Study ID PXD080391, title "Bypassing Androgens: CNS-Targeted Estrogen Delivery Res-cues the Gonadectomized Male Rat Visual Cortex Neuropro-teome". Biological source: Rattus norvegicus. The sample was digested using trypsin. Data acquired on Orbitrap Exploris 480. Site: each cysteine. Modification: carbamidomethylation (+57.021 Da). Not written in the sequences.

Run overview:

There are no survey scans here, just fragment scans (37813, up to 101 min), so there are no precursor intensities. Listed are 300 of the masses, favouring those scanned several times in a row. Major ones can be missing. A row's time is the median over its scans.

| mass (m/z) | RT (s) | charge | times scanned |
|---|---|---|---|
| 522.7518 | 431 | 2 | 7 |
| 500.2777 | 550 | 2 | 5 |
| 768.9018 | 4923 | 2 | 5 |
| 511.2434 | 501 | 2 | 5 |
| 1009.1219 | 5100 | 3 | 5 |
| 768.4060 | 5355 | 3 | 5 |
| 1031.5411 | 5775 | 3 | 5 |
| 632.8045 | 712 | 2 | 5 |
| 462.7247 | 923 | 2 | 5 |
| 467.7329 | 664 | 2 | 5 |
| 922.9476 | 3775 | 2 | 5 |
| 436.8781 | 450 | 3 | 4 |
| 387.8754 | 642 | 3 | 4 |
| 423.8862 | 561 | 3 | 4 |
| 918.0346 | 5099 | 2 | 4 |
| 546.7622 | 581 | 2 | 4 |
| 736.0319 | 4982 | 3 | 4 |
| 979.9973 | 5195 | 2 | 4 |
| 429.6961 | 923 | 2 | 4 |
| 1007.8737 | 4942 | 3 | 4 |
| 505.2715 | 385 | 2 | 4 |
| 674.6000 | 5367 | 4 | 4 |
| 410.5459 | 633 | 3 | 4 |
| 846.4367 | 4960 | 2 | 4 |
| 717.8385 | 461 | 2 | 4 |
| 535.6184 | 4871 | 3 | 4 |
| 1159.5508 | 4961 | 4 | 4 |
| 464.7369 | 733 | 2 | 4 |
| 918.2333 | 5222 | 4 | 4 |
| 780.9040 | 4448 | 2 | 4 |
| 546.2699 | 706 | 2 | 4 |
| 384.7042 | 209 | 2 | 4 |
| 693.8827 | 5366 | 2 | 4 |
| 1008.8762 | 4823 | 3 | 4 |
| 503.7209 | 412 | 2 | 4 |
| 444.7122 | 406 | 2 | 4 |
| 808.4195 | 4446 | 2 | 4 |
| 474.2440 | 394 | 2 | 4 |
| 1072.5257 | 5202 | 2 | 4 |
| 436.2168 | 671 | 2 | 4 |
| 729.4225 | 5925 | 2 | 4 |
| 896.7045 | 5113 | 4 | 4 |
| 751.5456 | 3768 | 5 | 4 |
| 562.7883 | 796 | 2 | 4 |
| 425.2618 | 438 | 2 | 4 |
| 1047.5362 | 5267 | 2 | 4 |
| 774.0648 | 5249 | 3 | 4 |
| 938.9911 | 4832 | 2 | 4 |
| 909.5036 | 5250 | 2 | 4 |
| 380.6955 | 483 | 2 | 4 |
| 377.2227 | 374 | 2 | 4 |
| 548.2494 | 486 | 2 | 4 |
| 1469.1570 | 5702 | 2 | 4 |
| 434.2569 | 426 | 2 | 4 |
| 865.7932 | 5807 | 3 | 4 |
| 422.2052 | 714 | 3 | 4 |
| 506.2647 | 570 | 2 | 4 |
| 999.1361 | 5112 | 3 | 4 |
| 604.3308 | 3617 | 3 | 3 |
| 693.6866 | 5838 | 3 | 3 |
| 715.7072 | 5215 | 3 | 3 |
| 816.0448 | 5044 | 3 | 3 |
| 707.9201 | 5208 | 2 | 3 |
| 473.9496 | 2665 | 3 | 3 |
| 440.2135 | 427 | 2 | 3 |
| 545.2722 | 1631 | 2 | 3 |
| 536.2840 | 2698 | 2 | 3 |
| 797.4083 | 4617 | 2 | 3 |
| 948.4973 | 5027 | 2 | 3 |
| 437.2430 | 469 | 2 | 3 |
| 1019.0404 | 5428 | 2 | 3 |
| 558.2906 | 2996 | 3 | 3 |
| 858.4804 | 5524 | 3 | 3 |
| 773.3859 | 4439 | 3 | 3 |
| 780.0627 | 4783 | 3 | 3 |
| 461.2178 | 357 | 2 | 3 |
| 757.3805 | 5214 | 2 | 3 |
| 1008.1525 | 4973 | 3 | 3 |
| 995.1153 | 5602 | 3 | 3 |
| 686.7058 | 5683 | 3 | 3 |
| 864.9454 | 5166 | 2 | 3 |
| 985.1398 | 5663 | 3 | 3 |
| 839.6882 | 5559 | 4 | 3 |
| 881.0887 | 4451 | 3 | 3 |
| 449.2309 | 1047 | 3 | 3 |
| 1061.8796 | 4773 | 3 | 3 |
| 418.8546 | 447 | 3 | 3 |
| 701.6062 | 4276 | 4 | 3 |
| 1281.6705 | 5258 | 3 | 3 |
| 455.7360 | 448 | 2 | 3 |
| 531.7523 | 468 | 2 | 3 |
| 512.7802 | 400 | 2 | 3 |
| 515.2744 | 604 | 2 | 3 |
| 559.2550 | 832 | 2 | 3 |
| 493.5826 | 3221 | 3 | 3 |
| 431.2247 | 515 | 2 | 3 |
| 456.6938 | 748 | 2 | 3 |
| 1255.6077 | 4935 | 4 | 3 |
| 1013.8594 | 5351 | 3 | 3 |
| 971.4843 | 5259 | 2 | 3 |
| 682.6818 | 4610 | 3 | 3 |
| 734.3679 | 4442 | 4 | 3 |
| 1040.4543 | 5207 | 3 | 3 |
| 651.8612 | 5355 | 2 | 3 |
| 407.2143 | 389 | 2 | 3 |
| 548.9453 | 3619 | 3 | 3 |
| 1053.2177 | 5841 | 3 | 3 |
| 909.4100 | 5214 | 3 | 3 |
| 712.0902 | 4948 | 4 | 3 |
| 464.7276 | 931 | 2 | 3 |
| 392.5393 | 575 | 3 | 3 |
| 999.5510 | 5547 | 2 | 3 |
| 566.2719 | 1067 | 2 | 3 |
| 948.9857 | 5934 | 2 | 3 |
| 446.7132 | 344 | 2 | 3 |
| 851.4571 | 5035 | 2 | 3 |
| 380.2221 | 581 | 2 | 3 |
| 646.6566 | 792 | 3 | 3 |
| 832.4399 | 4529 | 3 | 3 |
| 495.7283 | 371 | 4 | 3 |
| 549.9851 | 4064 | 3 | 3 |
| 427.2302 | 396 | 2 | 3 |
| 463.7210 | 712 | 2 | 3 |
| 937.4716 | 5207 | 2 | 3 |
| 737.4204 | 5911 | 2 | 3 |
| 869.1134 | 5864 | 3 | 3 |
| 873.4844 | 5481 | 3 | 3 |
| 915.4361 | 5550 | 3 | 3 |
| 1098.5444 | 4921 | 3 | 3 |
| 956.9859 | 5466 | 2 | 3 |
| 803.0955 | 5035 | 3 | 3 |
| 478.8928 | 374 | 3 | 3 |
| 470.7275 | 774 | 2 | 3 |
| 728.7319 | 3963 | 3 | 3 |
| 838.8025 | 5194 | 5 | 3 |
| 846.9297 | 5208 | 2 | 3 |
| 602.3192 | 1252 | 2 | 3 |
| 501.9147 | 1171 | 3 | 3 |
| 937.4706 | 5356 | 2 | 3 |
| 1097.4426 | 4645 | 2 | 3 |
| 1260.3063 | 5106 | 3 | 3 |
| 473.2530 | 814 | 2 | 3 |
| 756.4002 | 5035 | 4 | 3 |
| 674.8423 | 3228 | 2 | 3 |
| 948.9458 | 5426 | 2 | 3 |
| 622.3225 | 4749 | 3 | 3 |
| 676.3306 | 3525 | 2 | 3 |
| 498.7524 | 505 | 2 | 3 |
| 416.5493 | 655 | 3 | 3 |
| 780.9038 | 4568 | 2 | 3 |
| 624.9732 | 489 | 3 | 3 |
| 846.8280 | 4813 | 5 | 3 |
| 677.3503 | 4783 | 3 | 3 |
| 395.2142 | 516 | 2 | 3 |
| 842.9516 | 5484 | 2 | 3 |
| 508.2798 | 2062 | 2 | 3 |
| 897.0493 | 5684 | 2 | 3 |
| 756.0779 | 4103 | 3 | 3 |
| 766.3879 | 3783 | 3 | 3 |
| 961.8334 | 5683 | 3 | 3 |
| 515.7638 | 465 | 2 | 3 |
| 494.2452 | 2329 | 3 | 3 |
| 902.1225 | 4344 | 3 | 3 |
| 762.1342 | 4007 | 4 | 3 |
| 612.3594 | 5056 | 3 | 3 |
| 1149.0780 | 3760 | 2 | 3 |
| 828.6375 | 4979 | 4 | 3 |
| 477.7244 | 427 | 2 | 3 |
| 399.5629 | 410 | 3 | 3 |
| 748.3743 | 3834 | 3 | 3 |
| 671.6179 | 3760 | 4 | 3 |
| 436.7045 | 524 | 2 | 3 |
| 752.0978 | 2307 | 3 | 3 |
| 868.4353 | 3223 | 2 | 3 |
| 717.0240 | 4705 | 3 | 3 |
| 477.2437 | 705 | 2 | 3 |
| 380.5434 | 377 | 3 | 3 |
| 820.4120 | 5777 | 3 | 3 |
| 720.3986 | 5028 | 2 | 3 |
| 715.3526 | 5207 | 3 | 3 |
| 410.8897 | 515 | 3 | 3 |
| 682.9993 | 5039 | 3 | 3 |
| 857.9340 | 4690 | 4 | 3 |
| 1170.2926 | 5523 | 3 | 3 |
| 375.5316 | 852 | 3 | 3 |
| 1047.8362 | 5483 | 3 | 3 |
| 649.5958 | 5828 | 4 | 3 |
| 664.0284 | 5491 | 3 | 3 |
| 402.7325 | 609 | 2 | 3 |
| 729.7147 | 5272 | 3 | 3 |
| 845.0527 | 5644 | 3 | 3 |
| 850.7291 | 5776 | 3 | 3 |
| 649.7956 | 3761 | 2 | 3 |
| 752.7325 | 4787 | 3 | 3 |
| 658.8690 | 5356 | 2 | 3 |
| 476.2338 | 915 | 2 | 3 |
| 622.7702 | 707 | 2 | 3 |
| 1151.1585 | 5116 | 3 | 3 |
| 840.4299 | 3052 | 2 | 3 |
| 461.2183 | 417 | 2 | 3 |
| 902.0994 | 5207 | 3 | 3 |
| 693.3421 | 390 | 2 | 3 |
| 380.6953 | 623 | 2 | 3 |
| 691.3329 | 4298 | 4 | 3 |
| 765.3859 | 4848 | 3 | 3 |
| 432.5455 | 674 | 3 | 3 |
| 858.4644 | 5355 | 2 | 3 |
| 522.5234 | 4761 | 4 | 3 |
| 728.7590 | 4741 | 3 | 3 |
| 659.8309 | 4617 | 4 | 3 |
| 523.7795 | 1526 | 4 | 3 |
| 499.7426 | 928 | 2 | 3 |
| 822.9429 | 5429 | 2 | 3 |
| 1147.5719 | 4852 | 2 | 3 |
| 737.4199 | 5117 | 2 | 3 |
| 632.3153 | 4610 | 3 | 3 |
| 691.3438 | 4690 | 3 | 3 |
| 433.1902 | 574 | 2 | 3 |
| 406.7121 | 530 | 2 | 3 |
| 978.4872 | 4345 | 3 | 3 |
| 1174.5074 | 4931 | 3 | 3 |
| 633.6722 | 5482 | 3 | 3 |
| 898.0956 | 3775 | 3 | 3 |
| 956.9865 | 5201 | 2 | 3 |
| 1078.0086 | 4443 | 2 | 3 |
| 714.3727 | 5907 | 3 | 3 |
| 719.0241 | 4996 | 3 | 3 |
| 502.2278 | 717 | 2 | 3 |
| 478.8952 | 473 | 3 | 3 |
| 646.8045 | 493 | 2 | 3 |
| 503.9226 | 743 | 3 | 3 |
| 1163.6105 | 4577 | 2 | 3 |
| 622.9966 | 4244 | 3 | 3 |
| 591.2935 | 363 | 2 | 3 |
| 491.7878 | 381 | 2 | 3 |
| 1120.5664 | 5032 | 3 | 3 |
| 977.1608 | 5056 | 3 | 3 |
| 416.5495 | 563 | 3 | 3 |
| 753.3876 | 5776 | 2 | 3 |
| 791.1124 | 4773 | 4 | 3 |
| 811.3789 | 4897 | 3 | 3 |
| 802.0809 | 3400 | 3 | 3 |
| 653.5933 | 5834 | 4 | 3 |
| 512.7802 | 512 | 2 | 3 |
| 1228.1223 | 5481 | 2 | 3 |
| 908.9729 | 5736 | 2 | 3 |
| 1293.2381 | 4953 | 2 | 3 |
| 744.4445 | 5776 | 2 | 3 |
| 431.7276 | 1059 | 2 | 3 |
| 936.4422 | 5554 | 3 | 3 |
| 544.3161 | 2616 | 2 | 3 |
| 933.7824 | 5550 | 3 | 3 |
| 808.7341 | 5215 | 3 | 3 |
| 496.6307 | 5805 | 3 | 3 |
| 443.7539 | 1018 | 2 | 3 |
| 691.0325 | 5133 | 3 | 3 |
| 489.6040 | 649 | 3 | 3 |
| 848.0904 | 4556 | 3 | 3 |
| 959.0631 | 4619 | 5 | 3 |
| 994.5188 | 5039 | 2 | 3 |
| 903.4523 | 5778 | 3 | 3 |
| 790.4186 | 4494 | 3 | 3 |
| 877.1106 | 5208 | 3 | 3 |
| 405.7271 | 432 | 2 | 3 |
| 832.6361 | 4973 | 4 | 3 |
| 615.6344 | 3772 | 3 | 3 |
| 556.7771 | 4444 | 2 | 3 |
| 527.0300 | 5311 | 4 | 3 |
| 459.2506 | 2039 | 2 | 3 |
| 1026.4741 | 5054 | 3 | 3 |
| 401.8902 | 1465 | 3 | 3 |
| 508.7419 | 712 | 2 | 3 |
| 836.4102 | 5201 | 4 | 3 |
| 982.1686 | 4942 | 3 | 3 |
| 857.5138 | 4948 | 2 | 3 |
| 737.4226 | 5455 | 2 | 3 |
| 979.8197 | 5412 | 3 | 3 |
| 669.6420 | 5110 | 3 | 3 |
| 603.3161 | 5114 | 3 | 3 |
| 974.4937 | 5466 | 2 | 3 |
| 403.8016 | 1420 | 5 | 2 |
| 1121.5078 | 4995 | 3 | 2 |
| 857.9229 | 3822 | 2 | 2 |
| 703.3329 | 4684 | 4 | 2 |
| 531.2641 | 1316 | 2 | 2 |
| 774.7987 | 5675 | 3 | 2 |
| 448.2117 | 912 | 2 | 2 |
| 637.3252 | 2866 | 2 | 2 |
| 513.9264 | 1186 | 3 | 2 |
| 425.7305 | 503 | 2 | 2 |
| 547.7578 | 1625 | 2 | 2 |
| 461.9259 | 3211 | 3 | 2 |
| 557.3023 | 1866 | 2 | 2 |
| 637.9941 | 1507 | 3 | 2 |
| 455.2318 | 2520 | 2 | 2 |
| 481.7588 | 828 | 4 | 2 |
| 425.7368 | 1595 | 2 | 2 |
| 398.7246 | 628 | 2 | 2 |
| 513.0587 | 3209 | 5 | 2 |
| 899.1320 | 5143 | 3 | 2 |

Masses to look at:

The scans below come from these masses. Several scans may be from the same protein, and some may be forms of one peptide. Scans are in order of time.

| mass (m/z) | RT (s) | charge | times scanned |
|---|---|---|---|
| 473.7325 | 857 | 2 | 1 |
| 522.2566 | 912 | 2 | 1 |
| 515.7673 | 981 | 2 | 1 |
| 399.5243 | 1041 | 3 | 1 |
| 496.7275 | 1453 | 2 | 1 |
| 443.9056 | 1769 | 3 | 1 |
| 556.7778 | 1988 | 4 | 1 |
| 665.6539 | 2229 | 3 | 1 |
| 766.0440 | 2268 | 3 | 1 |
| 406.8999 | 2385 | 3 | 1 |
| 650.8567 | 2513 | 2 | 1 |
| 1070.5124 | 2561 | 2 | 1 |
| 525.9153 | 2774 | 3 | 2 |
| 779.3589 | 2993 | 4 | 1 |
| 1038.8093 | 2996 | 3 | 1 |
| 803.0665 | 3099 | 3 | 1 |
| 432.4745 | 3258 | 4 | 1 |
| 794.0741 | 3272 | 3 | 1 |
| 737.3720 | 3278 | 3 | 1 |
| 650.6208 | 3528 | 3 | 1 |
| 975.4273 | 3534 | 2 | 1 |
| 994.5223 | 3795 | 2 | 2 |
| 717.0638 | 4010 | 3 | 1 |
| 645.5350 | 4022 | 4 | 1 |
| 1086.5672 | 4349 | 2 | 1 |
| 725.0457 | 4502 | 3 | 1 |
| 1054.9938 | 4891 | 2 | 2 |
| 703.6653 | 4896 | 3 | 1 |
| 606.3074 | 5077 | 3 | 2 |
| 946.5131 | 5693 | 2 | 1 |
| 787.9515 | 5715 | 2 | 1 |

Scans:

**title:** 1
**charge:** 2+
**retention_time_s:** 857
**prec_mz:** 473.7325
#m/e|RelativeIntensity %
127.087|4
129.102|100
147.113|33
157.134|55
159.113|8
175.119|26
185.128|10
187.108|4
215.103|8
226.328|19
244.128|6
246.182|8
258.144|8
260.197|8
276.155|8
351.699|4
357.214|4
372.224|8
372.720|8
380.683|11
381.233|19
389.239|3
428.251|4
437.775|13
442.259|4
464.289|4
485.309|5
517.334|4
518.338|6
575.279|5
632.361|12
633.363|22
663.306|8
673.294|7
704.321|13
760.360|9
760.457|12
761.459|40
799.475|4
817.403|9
Interpretation: SVPGQESSR
Assignment confidence: probable, 90%
Other candidates: nothing close
Peak labels: {"y(1) +R": 175.119, "y(6)": 663.306, "y(7) +P": 760.360, "y(7)²⁺": 380.683, "b(2) +SV": 187.108, "a(2)": 159.113}

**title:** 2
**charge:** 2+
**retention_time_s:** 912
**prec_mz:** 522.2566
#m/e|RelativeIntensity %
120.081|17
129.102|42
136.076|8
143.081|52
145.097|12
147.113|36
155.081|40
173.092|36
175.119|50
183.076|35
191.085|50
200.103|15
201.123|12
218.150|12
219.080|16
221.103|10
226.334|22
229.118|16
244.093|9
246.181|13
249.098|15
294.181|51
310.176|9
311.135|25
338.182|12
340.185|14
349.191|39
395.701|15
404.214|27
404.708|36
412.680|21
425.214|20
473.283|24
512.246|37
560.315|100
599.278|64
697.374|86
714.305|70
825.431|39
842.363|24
Interpretation: SMQHSANLR
Assignment confidence: confident, 99%
Other candidates: nothing close
Peak labels: {"y(1) +R": 175.119, "y(4) +ANL": 473.283, "y(5) +S": 560.315, "y(6) +H": 697.374, "y(6)²⁺": 349.191, "y(7) +Q": 825.431, "b(2) +SM": 219.080, "y(6)-H2O²⁺": 340.185, "y(7)-H2O²⁺": 404.214, "y(7)-NH3²⁺": 404.708, "a(2)": 191.085}
Likely also present: EAQDSSSYR/2 at m/z 521.73, with y(2) 338.182, y(3) 425.214, y(4) 512.246, y(5) 599.278, y(6) 714.305, y(7) 842.363

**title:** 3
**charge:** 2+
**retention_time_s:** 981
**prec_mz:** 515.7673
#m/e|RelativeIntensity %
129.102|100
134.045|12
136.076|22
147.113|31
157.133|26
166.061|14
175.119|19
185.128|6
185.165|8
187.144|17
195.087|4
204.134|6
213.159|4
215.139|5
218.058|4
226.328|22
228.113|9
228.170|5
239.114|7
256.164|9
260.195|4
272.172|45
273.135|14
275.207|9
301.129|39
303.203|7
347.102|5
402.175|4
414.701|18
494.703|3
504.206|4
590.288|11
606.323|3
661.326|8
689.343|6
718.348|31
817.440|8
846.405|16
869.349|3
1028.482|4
Interpretation: AIQGAGTQER
Assignment confidence: confident, 99%
Other candidates: nothing close
Peak labels: {"y(1) +R": 175.119, "y(5)": 590.288, "y(6) +A": 661.326, "y(7) +G": 718.348, "y(8) +Q": 846.405, "b(2) +AI": 185.128, "y(8)-H2O²⁺": 414.701, "a(2)": 157.133}

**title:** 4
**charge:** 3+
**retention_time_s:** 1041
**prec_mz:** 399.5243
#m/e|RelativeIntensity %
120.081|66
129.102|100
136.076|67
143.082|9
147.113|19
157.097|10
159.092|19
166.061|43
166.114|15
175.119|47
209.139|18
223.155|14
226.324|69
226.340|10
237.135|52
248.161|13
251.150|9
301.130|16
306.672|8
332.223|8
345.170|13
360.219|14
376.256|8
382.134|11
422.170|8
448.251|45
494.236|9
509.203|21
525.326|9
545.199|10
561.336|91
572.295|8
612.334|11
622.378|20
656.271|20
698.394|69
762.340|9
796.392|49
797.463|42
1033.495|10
Interpretation: YHEDFEKTK
Assignment confidence: confident, 99%
Other candidates: nothing close
Peak labels: {"y(1) +K": 147.113, "y(2) +T": 248.161, "y(3) +K": 376.256, "y(8)": 1033.495, "y(8)³⁺": 345.170, "b(2) +YH": 301.130, "b(4) +ED": 545.199, "y(1)-H2O": 129.102, "immonium F": 120.081, "immonium Y": 136.076}

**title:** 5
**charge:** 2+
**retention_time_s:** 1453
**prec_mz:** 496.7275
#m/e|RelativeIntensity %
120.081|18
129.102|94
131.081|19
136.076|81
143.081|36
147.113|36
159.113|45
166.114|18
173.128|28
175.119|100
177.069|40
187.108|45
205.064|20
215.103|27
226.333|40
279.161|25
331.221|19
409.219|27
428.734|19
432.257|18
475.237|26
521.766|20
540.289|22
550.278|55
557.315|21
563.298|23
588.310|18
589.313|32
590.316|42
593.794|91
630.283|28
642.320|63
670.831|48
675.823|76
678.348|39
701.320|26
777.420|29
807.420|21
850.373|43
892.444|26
Interpretation: AAGDDMGTVR
Assignment confidence: probable, 90%
Other candidates: nothing close
Peak labels: {"y(1) +R": 175.119, "y(4) +GTV": 432.257, "y(5) +M": 563.298, "y(8) +GDD": 850.373, "b(2) +AA": 143.081}

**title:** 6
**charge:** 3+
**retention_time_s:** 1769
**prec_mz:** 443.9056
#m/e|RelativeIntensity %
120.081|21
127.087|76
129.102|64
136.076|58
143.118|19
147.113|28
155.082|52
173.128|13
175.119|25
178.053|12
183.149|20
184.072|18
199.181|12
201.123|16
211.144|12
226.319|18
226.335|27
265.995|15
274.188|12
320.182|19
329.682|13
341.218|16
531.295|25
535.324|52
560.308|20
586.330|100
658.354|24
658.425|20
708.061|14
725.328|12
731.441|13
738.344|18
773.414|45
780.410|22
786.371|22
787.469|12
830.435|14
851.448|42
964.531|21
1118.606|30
Interpretation: GGPGPLAGHPQVSR
Assignment confidence: confident, 99%
Other candidates: nothing close
Peak labels: {"y(1) +R": 175.119, "y(5)": 586.330, "y(7) +GH": 780.410, "y(8) +A": 851.448, "y(9) +L": 964.531, "y(10)²⁺ +P": 531.295, "y(11) +G": 1118.606}

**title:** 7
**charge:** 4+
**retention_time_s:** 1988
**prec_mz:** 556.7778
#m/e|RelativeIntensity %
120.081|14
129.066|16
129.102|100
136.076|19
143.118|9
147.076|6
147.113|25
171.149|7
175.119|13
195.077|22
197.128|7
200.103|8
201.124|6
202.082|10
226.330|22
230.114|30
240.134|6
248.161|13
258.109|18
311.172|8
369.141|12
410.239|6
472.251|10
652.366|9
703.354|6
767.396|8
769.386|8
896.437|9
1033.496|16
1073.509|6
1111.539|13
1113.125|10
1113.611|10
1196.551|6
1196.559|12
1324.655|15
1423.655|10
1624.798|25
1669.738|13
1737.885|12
Compared with scan 4, this peptide measures about 1027.53 Da heavier. Shared peaks include that scan's y(1), y(2) and y(8).
Interpretation: TQEQISNVKYHEDFEKTK
Assignment confidence: confident, 99%
Other candidates: nothing close
Peak labels: {"y(1) +K": 147.113, "y(2) +T": 248.161, "y(5) +FEK": 652.366, "y(6) +D": 767.396, "y(7) +E": 896.437, "y(8) +H": 1033.496, "y(9) +Y": 1196.559, "y(10) +K": 1324.655, "y(12)²⁺ +NV": 769.386, "y(13) +S": 1624.798, "y(14) +I": 1737.885, "b(2) +TQ": 230.114, "y(1)-H2O": 129.102, "y(11)-H2O²⁺": 703.354, "immonium F": 120.081, "immonium Y": 136.076}

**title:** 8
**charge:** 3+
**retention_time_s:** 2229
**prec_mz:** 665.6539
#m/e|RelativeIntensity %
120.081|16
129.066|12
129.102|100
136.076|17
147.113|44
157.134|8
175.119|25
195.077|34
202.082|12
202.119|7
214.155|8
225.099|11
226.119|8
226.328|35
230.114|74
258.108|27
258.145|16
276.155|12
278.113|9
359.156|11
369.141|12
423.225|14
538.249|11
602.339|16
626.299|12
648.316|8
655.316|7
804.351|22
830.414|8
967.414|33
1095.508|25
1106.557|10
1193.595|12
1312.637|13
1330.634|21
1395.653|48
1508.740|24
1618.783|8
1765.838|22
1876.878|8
Against scan 7, this peptide measures about 229.14 Da lighter. Recurring here: that scan's b(2) and y(1). Shifted by that mass: scan 7's y(5) to 423.225 (y(3) here), y(6) to 538.249 (y(4) here), y(8) to 804.351 (y(6) here), y(9) to 967.414 (y(7) here), y(10) to 1095.508 (y(8) here).
Interpretation: TQEQISNVKYHEDFEK
Assignment confidence: confident, 99%
Other candidates: nothing close
Peak labels: {"y(1) +K": 147.113, "y(2) +E": 276.155, "y(3) +F": 423.225, "y(4) +D": 538.249, "y(6) +HE": 804.351, "y(7) +Y": 967.414, "y(8) +K": 1095.508, "y(11) +SNV": 1395.653, "y(12) +I": 1508.740, "y(14) +EQ": 1765.838, "b(2) +TQ": 230.114, "b(3) +E": 359.156, "y(1)-H2O": 129.102, "y(2)-H2O": 258.145, "y(13)-H2O": 1618.783, "y(15)-NH3": 1876.878, "a(2)": 202.119, "internal SN": 202.082, "internal QE": 258.108, "immonium F": 120.081, "immonium Y": 136.076}

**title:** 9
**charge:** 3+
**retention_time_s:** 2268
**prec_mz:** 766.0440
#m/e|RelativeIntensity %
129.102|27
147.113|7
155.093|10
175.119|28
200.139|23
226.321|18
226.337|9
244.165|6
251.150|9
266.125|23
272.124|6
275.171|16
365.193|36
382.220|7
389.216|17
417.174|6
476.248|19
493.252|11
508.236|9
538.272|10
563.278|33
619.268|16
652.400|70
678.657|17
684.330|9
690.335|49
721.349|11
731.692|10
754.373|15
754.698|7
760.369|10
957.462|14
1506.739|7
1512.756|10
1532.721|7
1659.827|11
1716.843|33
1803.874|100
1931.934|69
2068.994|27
Interpretation: NLHQSGFSLSGSQADDHIARR
Assignment confidence: probable, 90%
Other candidates: nothing close
Peak labels: {"y(1) +R": 175.119, "y(5)": 652.400, "y(14)": 1512.756, "y(15) +F": 1659.827, "y(16) +G": 1716.843, "y(17) +S": 1803.874, "y(18) +Q": 1931.934, "y(19) +H": 2068.994, "y(19)³⁺": 690.335, "b(3) +NLH": 365.193, "b(4) +Q": 493.252, "y(18)-H2O²⁺": 957.462, "a(2)": 200.139, "precursor-NH3³⁺": 760.369, "internal LH": 251.150, "internal HQ": 266.125}

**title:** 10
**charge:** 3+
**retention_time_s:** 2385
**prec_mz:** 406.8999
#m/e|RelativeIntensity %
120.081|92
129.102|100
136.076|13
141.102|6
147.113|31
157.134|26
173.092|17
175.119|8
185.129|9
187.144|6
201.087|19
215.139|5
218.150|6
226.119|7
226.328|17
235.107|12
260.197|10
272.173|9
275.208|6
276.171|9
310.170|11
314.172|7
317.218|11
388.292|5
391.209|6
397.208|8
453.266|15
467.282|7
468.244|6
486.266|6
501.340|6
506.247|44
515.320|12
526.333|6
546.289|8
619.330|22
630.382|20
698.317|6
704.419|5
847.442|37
Interpretation: AELPGVHPLASK
Assignment confidence: probable, 90%
Other candidates: nothing close
Peak labels: {"y(1) +K": 147.113, "y(5)": 515.320, "y(9)²⁺": 453.266, "b(2) +AE": 201.087, "b(3) +L": 314.172, "b(5) +PG": 468.244, "y(1)-H2O": 129.102, "a(2)": 173.092}
Likely also present: HRPDLIDFDKLKK/4 at m/z 406.98, with y(2) 275.208, y(3) 388.292, b(4) 506.247, b(5) 619.330, b(7) 847.442

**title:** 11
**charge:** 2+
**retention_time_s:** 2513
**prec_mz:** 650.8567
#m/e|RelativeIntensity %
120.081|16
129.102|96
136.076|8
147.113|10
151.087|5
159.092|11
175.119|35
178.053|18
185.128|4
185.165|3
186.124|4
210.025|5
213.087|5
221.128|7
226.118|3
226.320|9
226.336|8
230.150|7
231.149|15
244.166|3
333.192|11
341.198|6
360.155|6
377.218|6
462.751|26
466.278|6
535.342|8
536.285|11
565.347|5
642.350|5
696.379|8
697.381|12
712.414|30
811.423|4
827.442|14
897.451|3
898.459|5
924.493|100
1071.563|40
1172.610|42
Interpretation: KTFPDFVYKR
Assignment confidence: confident, 99%
Other candidates: nothing close
Peak labels: {"y(1) +R": 175.119, "y(3) +YK": 466.278, "y(4) +V": 565.347, "y(5) +F": 712.414, "y(6) +D": 827.442, "y(7) +P": 924.493, "y(7)²⁺": 462.751, "y(8) +F": 1071.563, "y(8)²⁺": 536.285, "y(9) +T": 1172.610, "b(2) +KT": 230.150, "b(3) +F": 377.218, "internal PD": 213.087, "internal FPD": 360.155, "immonium F": 120.081, "immonium Y": 136.076}

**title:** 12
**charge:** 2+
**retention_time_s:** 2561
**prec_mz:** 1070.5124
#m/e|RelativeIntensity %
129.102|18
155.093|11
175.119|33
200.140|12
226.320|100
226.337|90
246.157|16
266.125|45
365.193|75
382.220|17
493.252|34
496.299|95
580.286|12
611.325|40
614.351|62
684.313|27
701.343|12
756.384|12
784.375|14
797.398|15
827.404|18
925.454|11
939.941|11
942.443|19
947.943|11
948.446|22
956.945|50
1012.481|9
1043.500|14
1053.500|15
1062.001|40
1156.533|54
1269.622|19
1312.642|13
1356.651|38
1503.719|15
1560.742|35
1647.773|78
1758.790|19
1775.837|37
Against scan 9, this peptide measures about 156.10 Da lighter. The peaks in common include that scan's b(3), b(4) and y(1). Shifted by that mass: scan 9's y(5) to 496.299 (y(4) here), y(14) to 1356.651 (y(13) here), y(15) to 1503.719 (y(14) here), y(16) to 1560.742 (y(15) here), y(17) to 1647.773 (y(16) here).
Interpretation: NLHQSGFSLSGSQADDHIAR
Assignment confidence: confident, 99%
Other candidates: nothing close
Peak labels: {"y(1) +R": 175.119, "y(2) +A": 246.157, "y(4) +HI": 496.299, "y(5) +D": 611.325, "y(7) +AD": 797.398, "y(8) +Q": 925.454, "y(9) +S": 1012.481, "y(11) +SG": 1156.533, "y(12) +L": 1269.622, "y(13) +S": 1356.651, "y(14) +F": 1503.719, "y(15) +G": 1560.742, "y(16) +S": 1647.773, "y(17) +Q": 1775.837, "y(18)²⁺ +H": 956.945, "b(3) +NLH": 365.193, "b(4) +Q": 493.252, "b(5) +S": 580.286, "b(7) +GF": 784.375, "b(18)²⁺": 947.943, "y(17)-NH3": 1758.790, "a(2)": 200.140, "a(7)": 756.384, "precursor-NH3²⁺": 1062.001, "internal HQ": 266.125, "b(18)²⁺ isotope": 948.446}

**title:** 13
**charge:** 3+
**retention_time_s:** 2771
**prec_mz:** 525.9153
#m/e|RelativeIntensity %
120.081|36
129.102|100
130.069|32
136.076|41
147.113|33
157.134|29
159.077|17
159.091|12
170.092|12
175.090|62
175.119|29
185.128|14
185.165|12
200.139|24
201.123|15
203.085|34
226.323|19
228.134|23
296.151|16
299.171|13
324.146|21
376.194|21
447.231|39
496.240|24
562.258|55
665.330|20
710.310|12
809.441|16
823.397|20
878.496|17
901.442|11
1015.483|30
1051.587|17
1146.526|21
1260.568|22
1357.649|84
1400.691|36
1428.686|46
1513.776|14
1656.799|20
Interpretation: MALNMNNYKGYEK
Assignment confidence: confident, 99%
Other candidates: nothing close
Peak labels: {"y(1) +K": 147.113, "y(4) +GYE": 496.240, "y(7) +NYK": 901.442, "y(8) +N": 1015.483, "y(9) +M": 1146.526, "y(10) +N": 1260.568, "b(2) +MA": 203.085, "y(1)-H2O": 129.102, "y(2)-NH3²⁺": 130.069, "a(2)": 175.090, "internal ALN": 299.171, "immonium Y": 136.076}
Likely also present: WREEQTERLEALDANSR/4 at m/z 526.51, with y(1) 175.119, y(3) 376.194, y(4) 447.231, y(5) 562.258, b(10) 1357.649, b(11) 1428.686, b(13) 1656.799

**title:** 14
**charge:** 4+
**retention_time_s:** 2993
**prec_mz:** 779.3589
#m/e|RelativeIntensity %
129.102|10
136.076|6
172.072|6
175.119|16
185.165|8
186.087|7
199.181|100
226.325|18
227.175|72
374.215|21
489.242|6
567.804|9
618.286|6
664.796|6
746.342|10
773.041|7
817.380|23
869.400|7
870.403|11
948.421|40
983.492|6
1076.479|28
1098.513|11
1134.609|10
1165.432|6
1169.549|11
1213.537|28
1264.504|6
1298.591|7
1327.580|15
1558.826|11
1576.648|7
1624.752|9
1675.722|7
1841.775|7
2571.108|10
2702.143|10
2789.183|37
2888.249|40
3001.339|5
Interpretation: LLVSMCQGNRDESPSINHQMAQEDAQR
Assignment confidence: confident, 99%
Other candidates: nothing close
Peak labels: {"y(1) +R": 175.119, "y(3) +AQ": 374.215, "y(4) +D": 489.242, "y(5) +E": 618.286, "y(6) +Q": 746.342, "y(7) +A": 817.380, "y(8) +M": 948.421, "y(9) +Q": 1076.479, "y(10) +H": 1213.537, "y(11) +N": 1327.580, "y(14) +PSI": 1624.752, "y(22)": 2571.108, "y(23) +M": 2702.143, "y(24) +S": 2789.183, "y(25) +V": 2888.249, "y(26) +L": 3001.339, "b(2) +LL": 227.175, "a(2)": 199.181, "internal GN": 172.072, "internal QG": 186.087}

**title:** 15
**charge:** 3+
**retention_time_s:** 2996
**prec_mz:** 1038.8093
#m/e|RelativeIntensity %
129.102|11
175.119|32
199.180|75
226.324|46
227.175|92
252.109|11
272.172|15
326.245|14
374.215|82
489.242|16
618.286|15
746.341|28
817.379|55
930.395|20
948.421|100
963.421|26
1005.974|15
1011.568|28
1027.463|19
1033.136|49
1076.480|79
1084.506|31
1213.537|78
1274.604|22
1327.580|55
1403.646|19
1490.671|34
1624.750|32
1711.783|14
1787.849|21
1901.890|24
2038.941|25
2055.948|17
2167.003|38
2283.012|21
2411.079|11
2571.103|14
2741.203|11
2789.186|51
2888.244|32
Same neutral mass as scan 14, at another charge and at about the same time. Recurring here: that scan's y(8), y(9), y(10), y(11), y(14), y(22), y(24) and y(25).
Interpretation: LLVSMCQGNRDESPSINHQMAQEDAQR
Assignment confidence: confident, 99%
Other candidates: nothing close
Peak labels: {"y(1) +R": 175.119, "y(3) +AQ": 374.215, "y(4) +D": 489.242, "y(5) +E": 618.286, "y(6) +Q": 746.341, "y(7) +A": 817.379, "y(8) +M": 948.421, "y(9) +Q": 1076.480, "y(10) +H": 1213.537, "y(11) +N": 1327.580, "y(14) +PSI": 1624.750, "y(15) +S": 1711.783, "y(20)": 2283.012, "y(21) +Q": 2411.079, "y(22) +C": 2571.103, "y(24) +SM": 2789.186, "y(24)³⁺": 930.395, "y(25) +V": 2888.244, "y(25)³⁺": 963.421, "b(2) +LL": 227.175, "b(3) +V": 326.245, "b(11)": 1274.604, "b(12) +E": 1403.646, "b(13) +S": 1490.671, "b(16) +PSI": 1787.849, "b(17) +N": 1901.890, "b(18) +H": 2038.941, "b(19) +Q": 2167.003, "b(24)": 2741.203, "a(2)": 199.180, "precursor-NH3³⁺": 1033.136, "internal NH": 252.109}

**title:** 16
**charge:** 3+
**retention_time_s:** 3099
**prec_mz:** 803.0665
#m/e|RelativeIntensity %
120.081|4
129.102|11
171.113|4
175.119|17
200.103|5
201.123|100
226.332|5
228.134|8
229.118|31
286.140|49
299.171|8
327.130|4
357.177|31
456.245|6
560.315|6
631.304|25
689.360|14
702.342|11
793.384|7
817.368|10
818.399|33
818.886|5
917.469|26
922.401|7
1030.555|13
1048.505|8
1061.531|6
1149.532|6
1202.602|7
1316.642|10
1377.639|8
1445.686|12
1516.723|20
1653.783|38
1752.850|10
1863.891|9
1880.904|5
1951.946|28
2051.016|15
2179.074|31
Interpretation: DLGAVAQVHAENGDIVEEEQKR
Assignment confidence: confident, 99%
Other candidates: nothing close
Peak labels: {"y(1) +R": 175.119, "y(4) +EQK": 560.315, "y(5) +E": 689.360, "y(6) +E": 818.399, "y(7) +V": 917.469, "y(8) +I": 1030.555, "y(10) +GD": 1202.602, "y(11) +N": 1316.642, "y(12) +E": 1445.686, "y(13) +A": 1516.723, "y(14) +H": 1653.783, "y(15) +V": 1752.850, "y(16) +Q": 1880.904, "y(17) +A": 1951.946, "y(18) +V": 2051.016, "y(19)²⁺ +A": 1061.531, "y(20) +G": 2179.074, "b(2) +DL": 229.118, "b(3) +G": 286.140, "b(4) +A": 357.177, "b(5) +V": 456.245, "b(14)": 1377.639, "y(14)-NH3²⁺": 818.886, "y(16)-NH3": 1863.891, "a(2)": 201.123, "internal LG": 171.113, "internal AQ": 200.103, "internal QV": 228.134, "internal VAQ": 299.171}

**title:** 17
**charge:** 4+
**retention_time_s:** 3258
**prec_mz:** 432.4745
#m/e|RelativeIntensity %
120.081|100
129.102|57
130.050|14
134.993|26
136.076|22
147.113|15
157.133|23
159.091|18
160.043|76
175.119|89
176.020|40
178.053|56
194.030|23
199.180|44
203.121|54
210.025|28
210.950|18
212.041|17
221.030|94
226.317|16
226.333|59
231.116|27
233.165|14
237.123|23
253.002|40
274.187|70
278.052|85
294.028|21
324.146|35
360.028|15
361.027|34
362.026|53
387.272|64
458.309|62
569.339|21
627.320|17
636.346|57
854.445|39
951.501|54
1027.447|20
Interpretation: WHESTKEELEALVR
Assignment confidence: probable, 90%
Other candidates: nothing close
Peak labels: {"y(1) +R": 175.119, "y(2) +V": 274.187, "y(3) +L": 387.272, "y(4) +A": 458.309, "b(2) +WH": 324.146, "b(8)": 1027.447, "y(5)-H2O": 569.339, "immonium W": 159.091}

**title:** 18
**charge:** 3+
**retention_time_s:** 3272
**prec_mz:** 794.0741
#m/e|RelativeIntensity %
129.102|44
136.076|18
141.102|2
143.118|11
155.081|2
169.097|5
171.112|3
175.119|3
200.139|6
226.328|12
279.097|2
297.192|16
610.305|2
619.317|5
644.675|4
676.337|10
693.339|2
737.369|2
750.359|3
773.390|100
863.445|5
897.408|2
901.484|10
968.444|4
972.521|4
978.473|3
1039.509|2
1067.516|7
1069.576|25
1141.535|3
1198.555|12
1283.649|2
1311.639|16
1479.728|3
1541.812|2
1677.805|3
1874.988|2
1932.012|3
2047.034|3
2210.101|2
Interpretation: GLYDGPVHEVMLPAKPGSGTQAR
Assignment confidence: confident, 99%
Other candidates: nothing close
Peak labels: {"y(1) +R": 175.119, "y(6)": 619.317, "y(7) +G": 676.337, "y(8) +P": 773.390, "y(9) +K": 901.484, "y(10) +A": 972.521, "y(11) +P": 1069.576, "y(15)": 1541.812, "y(18) +PVH": 1874.988, "y(19) +G": 1932.012, "y(20) +D": 2047.034, "y(21) +Y": 2210.101, "y(21)³⁺": 737.369, "b(2) +GL": 171.112, "b(9)": 968.444, "b(10) +V": 1067.516, "b(11) +M": 1198.555, "b(12) +L": 1311.639, "b(14) +PA": 1479.728, "a(2)": 143.118, "a(12)": 1283.649, "internal PA-CO": 141.102, "internal GP": 155.081, "internal PA": 169.097, "internal AK": 200.139, "internal YD": 279.097, "internal PAK": 297.192, "internal PVHEVM": 693.339, "immonium Y": 136.076}

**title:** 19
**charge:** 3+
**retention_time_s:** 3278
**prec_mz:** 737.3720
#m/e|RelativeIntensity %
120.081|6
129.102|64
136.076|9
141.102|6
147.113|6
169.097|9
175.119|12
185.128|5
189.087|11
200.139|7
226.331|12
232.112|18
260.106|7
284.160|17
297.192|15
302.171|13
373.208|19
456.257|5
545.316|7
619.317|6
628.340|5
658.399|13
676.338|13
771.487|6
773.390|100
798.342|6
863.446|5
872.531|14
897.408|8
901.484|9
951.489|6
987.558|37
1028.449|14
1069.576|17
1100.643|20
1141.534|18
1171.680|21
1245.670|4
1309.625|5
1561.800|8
Relative to scan 18, this peptide measures about 170.11 Da lighter. Shared peaks include that scan's y(1), y(6), y(7), y(8), y(9) and y(11). Moved by the same mass: scan 18's b(9) to 798.342 (b(7) here), b(10) to 897.408 (b(8) here), b(11) to 1028.449 (b(9) here), b(12) to 1141.534 (b(10) here), b(14) to 1309.625 (b(12) here).
Interpretation: YDGPVHEVMLPAKPGSGTQAR
Assignment confidence: probable, 90%
Other candidates: nothing close
Peak labels: {"y(1) +R": 175.119, "y(6)": 619.317, "y(7) +G": 676.338, "y(8) +P": 773.390, "y(9) +K": 901.484, "y(11) +PA": 1069.576, "b(7)": 798.342, "b(8) +V": 897.408, "b(9) +M": 1028.449, "b(10) +L": 1141.534, "b(12) +PA": 1309.625, "internal PAK": 297.192, "immonium Y": 136.076}

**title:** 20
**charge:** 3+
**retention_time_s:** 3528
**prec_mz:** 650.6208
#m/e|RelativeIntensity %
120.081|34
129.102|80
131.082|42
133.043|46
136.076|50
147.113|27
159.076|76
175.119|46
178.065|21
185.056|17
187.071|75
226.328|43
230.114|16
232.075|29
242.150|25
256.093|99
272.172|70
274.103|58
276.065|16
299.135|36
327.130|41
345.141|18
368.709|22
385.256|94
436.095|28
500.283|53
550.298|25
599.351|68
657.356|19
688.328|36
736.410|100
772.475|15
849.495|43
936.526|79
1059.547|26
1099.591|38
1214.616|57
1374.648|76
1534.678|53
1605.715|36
Interpretation: ADSAACCDYSLHVDIPR
Assignment confidence: confident, 99%
Other candidates: nothing close
Peak labels: {"y(1) +R": 175.119, "y(2) +P": 272.172, "y(3) +I": 385.256, "y(4) +D": 500.283, "y(5) +V": 599.351, "y(6) +H": 736.410, "y(6)²⁺": 368.709, "y(7) +L": 849.495, "y(8) +S": 936.526, "y(9) +Y": 1099.591, "y(9)²⁺": 550.298, "y(10) +D": 1214.616, "y(11) +C": 1374.648, "y(12) +C": 1534.678, "y(13) +A": 1605.715, "b(2) +AD": 187.071, "b(3) +S": 274.103, "b(4) +A": 345.141, "b(3)-H2O": 256.093, "b(4)-H2O": 327.130, "a(2)": 159.076, "internal SAA": 230.114, "internal AC": 232.075, "internal CD": 276.065, "internal CCD": 436.095, "immonium C(cam)": 133.043, "immonium Y": 136.076}

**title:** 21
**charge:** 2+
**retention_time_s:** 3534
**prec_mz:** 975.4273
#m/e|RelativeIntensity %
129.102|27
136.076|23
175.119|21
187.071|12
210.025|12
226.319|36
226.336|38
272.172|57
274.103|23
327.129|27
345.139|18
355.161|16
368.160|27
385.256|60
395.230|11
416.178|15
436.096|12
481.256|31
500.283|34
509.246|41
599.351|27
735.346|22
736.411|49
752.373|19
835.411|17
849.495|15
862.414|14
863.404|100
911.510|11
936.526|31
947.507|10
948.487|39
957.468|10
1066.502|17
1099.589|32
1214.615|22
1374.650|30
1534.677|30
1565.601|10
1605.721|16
The same neutral mass as scan 20, in a different charge state and at about the same time. The peaks in common include scan 20's y(6), y(7), y(8), y(9), y(10), y(11), y(12) and y(13).
Interpretation: ADSAACCDYSLHVDIPR
Assignment confidence: confident, 99%
Other candidates: nothing close
Peak labels: {"y(1) +R": 175.119, "y(2) +P": 272.172, "y(3) +I": 385.256, "y(4) +D": 500.283, "y(5) +V": 599.351, "y(6) +H": 736.411, "y(7) +L": 849.495, "y(8) +S": 936.526, "y(9) +Y": 1099.589, "y(10) +D": 1214.615, "y(11) +C": 1374.650, "y(12) +C": 1534.677, "y(13) +A": 1605.721, "b(2) +AD": 187.071, "b(3) +S": 274.103, "b(4) +A": 345.139, "b(5) +A": 416.178, "b(14)": 1565.601, "b(4)-H2O": 327.129, "internal CCD": 436.096, "immonium Y": 136.076}

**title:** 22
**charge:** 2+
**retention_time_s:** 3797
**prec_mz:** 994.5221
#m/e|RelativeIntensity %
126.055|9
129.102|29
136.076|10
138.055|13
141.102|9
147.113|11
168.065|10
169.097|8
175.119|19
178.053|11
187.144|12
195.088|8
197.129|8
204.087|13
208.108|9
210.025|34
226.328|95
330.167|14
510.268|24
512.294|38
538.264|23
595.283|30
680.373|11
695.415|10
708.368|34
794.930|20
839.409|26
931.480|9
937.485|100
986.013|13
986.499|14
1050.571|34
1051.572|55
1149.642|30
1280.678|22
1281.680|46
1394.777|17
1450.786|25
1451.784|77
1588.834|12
Interpretation: TIDAHGLMVLPGGVDVHTR
Assignment confidence: confident, 99%
Other candidates: nothing close
Peak labels: {"y(1) +R": 175.119, "y(4) +VHT": 512.294, "y(9)": 937.485, "y(10) +L": 1050.571, "y(11) +V": 1149.642, "y(12) +M": 1280.678, "y(14) +GL": 1450.786, "b(3) +TID": 330.167, "b(5) +AH": 538.264, "b(6) +G": 595.283, "b(7) +L": 708.368, "b(8) +M": 839.409, "b(2)-H2O": 197.129, "a(2)": 187.144, "a(5)": 510.268, "a(7)": 680.373, "precursor-NH3²⁺": 986.013, "internal HG": 195.088}

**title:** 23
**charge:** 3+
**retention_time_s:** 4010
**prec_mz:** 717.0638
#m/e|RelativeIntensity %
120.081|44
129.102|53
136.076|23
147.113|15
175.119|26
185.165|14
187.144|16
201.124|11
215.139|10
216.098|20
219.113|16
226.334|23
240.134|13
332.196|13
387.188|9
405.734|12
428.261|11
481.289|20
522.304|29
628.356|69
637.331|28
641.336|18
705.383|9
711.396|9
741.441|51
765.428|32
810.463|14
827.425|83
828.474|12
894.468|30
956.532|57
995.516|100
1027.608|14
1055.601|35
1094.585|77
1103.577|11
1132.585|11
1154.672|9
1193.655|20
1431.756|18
Interpretation: RQPVFISQVVTEKDFLSR
Assignment confidence: confident, 99%
Other candidates: nothing close
Peak labels: {"y(1) +R": 175.119, "y(4) +FLS": 522.304, "y(5) +D": 637.331, "y(6) +K": 765.428, "y(7) +E": 894.468, "y(8) +T": 995.516, "y(9) +V": 1094.585, "y(10) +V": 1193.655, "b(4)": 481.289, "b(5) +F": 628.356, "b(6) +I": 741.441, "b(7) +S": 828.474, "b(8) +Q": 956.532, "b(9) +V": 1055.601, "b(10) +V": 1154.672, "b(7)-H2O": 810.463, "b(7)-H2O²⁺": 405.734, "a(9)": 1027.608, "precursor-NH3³⁺": 711.396, "internal IS": 201.124, "internal SQ": 216.098, "immonium F": 120.081}

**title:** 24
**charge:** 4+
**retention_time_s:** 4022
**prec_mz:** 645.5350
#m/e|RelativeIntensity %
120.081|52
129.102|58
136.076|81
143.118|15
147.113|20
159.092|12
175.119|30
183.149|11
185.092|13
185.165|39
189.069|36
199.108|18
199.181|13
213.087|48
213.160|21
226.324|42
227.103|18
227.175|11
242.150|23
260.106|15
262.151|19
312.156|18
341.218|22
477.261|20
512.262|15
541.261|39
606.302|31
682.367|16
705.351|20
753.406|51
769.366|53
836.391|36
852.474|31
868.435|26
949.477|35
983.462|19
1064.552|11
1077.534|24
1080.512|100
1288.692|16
Interpretation: MGAPESGMAEYLFDKHTLGHGDES
Assignment confidence: possible, 60%
Other candidates: nothing close
Peak labels: {"y(10)": 1080.512, "b(2) +MG": 189.069, "b(3) +A": 260.106, "immonium F": 120.081, "immonium Y": 136.076}

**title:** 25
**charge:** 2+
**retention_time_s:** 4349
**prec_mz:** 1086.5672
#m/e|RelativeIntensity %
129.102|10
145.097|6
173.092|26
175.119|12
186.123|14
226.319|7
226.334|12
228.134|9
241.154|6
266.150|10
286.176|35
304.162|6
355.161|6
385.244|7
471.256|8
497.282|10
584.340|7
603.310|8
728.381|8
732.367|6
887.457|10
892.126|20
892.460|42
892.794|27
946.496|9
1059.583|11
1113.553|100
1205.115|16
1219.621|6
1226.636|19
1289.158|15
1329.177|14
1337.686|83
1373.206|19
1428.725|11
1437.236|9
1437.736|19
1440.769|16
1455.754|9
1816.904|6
Interpretation: AVGKDNFTLIPEGINGIEER
Assignment confidence: confident, 99%
Other candidates: nothing close
Peak labels: {"y(1) +R": 175.119, "y(2) +E": 304.162, "y(5) +GIE": 603.310, "y(8) +GIN": 887.457, "y(10) +PE": 1113.553, "y(11) +I": 1226.636, "y(13) +TL": 1440.769, "y(16) +DNF": 1816.904, "b(3) +AVG": 228.134, "b(5) +KD": 471.256, "b(7) +NF": 732.367, "b(9) +TL": 946.496, "b(10) +I": 1059.583}
Likely also present: TALVQAPPAPVTVTETPEPAMPSGVYRPPGAR/3 at m/z 1086.57, with b(2) 173.092, b(3) 286.176, b(4) 385.244, y(5) 497.282, b(6) 584.340, y(14) 1455.754

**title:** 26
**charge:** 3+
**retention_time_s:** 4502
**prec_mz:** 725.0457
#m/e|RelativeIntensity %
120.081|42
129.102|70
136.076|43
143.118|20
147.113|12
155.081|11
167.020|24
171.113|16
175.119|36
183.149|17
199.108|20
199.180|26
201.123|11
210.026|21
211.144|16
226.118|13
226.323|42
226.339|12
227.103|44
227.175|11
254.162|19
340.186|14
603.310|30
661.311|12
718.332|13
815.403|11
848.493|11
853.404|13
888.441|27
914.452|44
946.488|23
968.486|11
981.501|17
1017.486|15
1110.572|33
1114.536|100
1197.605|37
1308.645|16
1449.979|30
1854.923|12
Against scan 25, the neutral mass is about 1.00 Da heavier. The peaks in common include that scan's y(1) and y(5). Shifted by that mass: scan 25's y(8) to 888.441, y(10) to 1114.536.
Interpretation: AVGKDNFTLIPEGIN(deam)GIEER
Assignment confidence: probable, 90%
Other candidates: nothing close
Peak labels: {"y(1) +R": 175.119, "y(5)": 603.310, "y(6) +N(deam)": 718.332, "y(8) +GI": 888.441, "y(9) +E": 1017.486, "y(10) +P": 1114.536, "b(2) +AV": 171.113, "b(8)-H2O": 815.403, "a(2)": 143.118, "internal IPE": 340.186, "immonium F": 120.081}

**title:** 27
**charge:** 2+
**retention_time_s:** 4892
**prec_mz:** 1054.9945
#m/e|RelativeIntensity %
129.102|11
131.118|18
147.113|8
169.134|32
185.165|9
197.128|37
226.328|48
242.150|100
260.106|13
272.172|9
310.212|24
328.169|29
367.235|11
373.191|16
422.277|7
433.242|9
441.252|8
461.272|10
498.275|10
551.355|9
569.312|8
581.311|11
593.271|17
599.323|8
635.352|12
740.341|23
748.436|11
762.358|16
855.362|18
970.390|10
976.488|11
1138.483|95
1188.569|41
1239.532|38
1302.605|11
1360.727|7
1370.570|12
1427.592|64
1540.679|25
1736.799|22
Interpretation: LQMPVLGMTPADDFCQGTK
Assignment confidence: confident, 99%
Other candidates: nothing close
Peak labels: {"y(1) +K": 147.113, "y(4) +QGT": 433.242, "y(5) +C": 593.271, "y(6) +F": 740.341, "y(7) +D": 855.362, "y(8) +D": 970.390, "y(10) +PA": 1138.483, "y(11) +T": 1239.532, "y(12) +M": 1370.570, "y(13) +G": 1427.592, "y(14) +L": 1540.679, "y(16) +PV": 1736.799, "b(2) +LQ": 242.150, "b(3) +M": 373.191, "b(5) +PV": 569.312, "y(1)-H2O": 129.102, "internal PV-CO": 169.134, "internal PV": 197.128, "internal QM": 260.106, "internal PVL": 310.212, "internal MPV": 328.169, "internal PVLG": 367.235, "internal MPVL": 441.252, "internal PVLGM": 498.275, "internal PVLGMT": 599.323}
Likely also present: SMMQSLSQNPDLAAQMQNPDTLSAMSNPR/3 at m/z 1055.15, with y(2) 272.172, y(7) 762.358, y(9) 976.488, y(11) 1188.569, y(12) 1302.605

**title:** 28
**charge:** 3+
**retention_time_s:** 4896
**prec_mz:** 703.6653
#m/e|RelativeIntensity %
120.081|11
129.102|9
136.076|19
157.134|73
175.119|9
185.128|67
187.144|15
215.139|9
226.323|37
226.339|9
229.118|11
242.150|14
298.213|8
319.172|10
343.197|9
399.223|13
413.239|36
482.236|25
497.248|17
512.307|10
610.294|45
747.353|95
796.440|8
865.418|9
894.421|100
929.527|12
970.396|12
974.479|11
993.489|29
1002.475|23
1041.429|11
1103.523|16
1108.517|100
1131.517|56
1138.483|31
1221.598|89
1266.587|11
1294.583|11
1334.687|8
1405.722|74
Same neutral mass as scan 27, in a different charge state and at about the same time. Recurring here: scan 27's b(2), y(8) and y(10).
Interpretation: LQMPVLGMTPADDFCQGTK
Assignment confidence: possible, 60%
Other candidates: nothing close
Peak labels: {"y(8)": 970.396, "y(9) +A": 1041.429, "y(10) +P": 1138.483, "b(2) +LQ": 242.150, "y(1)-H2O": 129.102, "immonium F": 120.081}

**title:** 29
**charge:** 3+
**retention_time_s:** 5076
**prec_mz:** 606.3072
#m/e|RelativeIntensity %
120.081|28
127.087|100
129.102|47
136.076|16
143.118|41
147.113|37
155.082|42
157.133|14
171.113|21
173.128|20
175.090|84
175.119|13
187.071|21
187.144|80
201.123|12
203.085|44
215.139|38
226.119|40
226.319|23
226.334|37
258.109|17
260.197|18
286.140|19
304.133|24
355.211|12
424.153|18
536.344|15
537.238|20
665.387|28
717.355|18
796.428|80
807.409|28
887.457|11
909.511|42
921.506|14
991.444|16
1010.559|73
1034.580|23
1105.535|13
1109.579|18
Interpretation: DNFTLIPEGINGIEER
Assignment confidence: possible, 60%
Other candidates: nothing close
Peak labels: {"y(1) +R": 175.119, "y(6)": 717.355, "y(8) +GI": 887.457, "immonium F": 120.081}
Likely also present: AMTLMEYLIK/2 at m/z 606.82, with y(1) 147.113, b(2) 203.085, y(2) 260.197, b(3) 304.133, y(4) 536.344, y(5) 665.387, y(6) 796.428, y(7) 909.511, y(8) 1010.559

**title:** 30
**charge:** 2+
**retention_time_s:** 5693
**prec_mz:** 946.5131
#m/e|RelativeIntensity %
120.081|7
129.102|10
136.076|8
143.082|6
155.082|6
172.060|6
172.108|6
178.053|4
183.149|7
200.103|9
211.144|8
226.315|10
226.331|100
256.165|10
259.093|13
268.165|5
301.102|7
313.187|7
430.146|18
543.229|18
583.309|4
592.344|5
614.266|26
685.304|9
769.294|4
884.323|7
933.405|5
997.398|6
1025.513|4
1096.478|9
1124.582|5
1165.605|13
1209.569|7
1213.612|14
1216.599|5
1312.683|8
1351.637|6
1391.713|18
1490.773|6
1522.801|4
Interpretation: QALGPLVTELYDVQAFK
Assignment confidence: probable, 90%
Other candidates: nothing close
Peak labels: {"y(5)": 592.344, "y(10)": 1213.612, "y(11) +V": 1312.683, "y(13) +PL": 1522.801, "b(2) +QA": 200.103, "b(3) +L": 313.187, "y(1)-H2O": 129.102, "a(2)": 172.108, "immonium F": 120.081, "immonium Y": 136.076}

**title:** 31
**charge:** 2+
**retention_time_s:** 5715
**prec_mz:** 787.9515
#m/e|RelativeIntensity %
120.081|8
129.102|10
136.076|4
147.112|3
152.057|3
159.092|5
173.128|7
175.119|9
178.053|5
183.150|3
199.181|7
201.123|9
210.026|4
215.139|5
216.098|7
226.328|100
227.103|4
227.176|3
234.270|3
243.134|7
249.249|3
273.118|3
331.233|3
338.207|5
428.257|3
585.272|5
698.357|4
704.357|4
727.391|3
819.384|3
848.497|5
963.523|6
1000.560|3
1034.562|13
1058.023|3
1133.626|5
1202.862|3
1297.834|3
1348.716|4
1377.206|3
Interpretation: LLSQVADILFQTAR
Assignment confidence: probable, 90%
Other candidates: nothing close
Peak labels: {"y(1) +R": 175.119, "y(7)": 848.497, "y(8) +D": 963.523, "y(9) +A": 1034.562, "y(10) +V": 1133.626, "y(12) +SQ": 1348.716, "b(2) +LL": 227.176, "b(7)": 727.391, "a(2)": 199.181, "immonium F": 120.081}

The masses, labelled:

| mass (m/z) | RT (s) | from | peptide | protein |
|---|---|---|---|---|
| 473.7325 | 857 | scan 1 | SVPGQESSR | Sec31a |
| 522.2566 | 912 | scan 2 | SMQHSANLR | Nebl |
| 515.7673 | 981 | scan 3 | AIQGAGTQER | Anxa7 |
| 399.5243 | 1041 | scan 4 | YHEDFEKTK | Nebl |
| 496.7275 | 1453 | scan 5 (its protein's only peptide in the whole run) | AAGDDMGTVR | Stk4 (rests on one peptide) |
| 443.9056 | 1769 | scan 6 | GGPGPLAGHPQVSR | Sec31a |
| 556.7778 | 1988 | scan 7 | TQEQISNVKYHEDFEKTK | Nebl |
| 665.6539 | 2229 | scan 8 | TQEQISNVKYHEDFEK | Nebl |
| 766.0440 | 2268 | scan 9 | NLHQSGFSLSGSQADDHIARR | Dpysl4 |
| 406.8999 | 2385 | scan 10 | AELPGVHPLASK | Umps |
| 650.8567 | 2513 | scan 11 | KTFPDFVYKR | Dpysl4 |
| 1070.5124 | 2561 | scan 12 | NLHQSGFSLSGSQADDHIAR | Dpysl4 |
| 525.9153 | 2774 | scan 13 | MALNMNNYKGYEK | Nebl |
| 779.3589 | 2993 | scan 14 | LLVSMCQGNRDESPSINHQMAQEDAQR | Anxa7 |
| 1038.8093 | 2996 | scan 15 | LLVSMCQGNRDESPSINHQMAQEDAQR | Anxa7 |
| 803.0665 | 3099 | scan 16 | DLGAVAQVHAENGDIVEEEQKR | Dpysl4 |
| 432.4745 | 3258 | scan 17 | WHESTKEELEALVR | Dpysl4 |
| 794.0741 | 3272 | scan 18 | GLYDGPVHEVMLPAKPGSGTQAR | Dpysl4 |
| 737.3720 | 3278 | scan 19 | YDGPVHEVMLPAKPGSGTQAR | Dpysl4 |
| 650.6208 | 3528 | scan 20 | ADSAACCDYSLHVDIPR | Dpysl4 |
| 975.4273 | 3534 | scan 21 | ADSAACCDYSLHVDIPR | Dpysl4 |
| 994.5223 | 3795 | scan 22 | TIDAHGLMVLPGGVDVHTR | Dpysl4 |
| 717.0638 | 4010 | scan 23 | RQPVFISQVVTEKDFLSR | Sec31a |
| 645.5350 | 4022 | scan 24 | MGAPESGMAEYLFDKHTLGHGDES (uncertain) | Fth1, if the peptide is right |
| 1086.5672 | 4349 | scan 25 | AVGKDNFTLIPEGINGIEER | Dpysl4 |
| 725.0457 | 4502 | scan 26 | AVGKDNFTLIPEGIN(deam)GIEER | Dpysl4 |
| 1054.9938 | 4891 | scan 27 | LQMPVLGMTPADDFCQGTK | Dpysl4 |
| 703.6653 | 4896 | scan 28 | LQMPVLGMTPADDFCQGTK (uncertain) | Dpysl4, if the peptide is right |
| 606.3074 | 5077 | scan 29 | DNFTLIPEGINGIEER (uncertain) | Dpysl4, if the peptide is right |
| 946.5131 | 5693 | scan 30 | QALGPLVTELYDVQAFK | Umps |
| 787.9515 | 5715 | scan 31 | LLSQVADILFQTAR | Umps |

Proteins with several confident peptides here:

- Scans 1, 6 and 23: 3 peptides of Protein transport protein Sec31A (Sec31a, Q9Z2Q1). These scans cover residues 423-440, 793-801 and 812-825 of its 1249 residues.
- Scans 2, 4, 7, 8 and 13: 5 peptides of Lasp-2 (Nebl, A6JM82). These scans cover residues 37-49, 113-130 and 205-213 of its 270 residues.
- Scans 3, 14 and 15: 2 peptides of Annexin (Anxa7, F7F6D1). These scans cover residues 278-287 and 331-357 of its 497 residues.
- Scans 9, 11, 12, 16, 17, 18, 19, 20, 21, 22, 25, 26 and 27: 11 peptides of Dihydropyrimidinase-related protein 4 (Dpysl4, Q62951). These scans cover residues 49-86, 119-149, 182-203, 334-353, 464-473, 489-511 and 525-545 of its 564 residues. Scans 28 and 29 may belong here too.
- Scans 10, 30 and 31: 3 peptides of Uridine 5'-monophosphate synthase (Umps, A0ABK0M2N2). These scans cover residues 6-22, 49-62 and 231-242 of its 494 residues.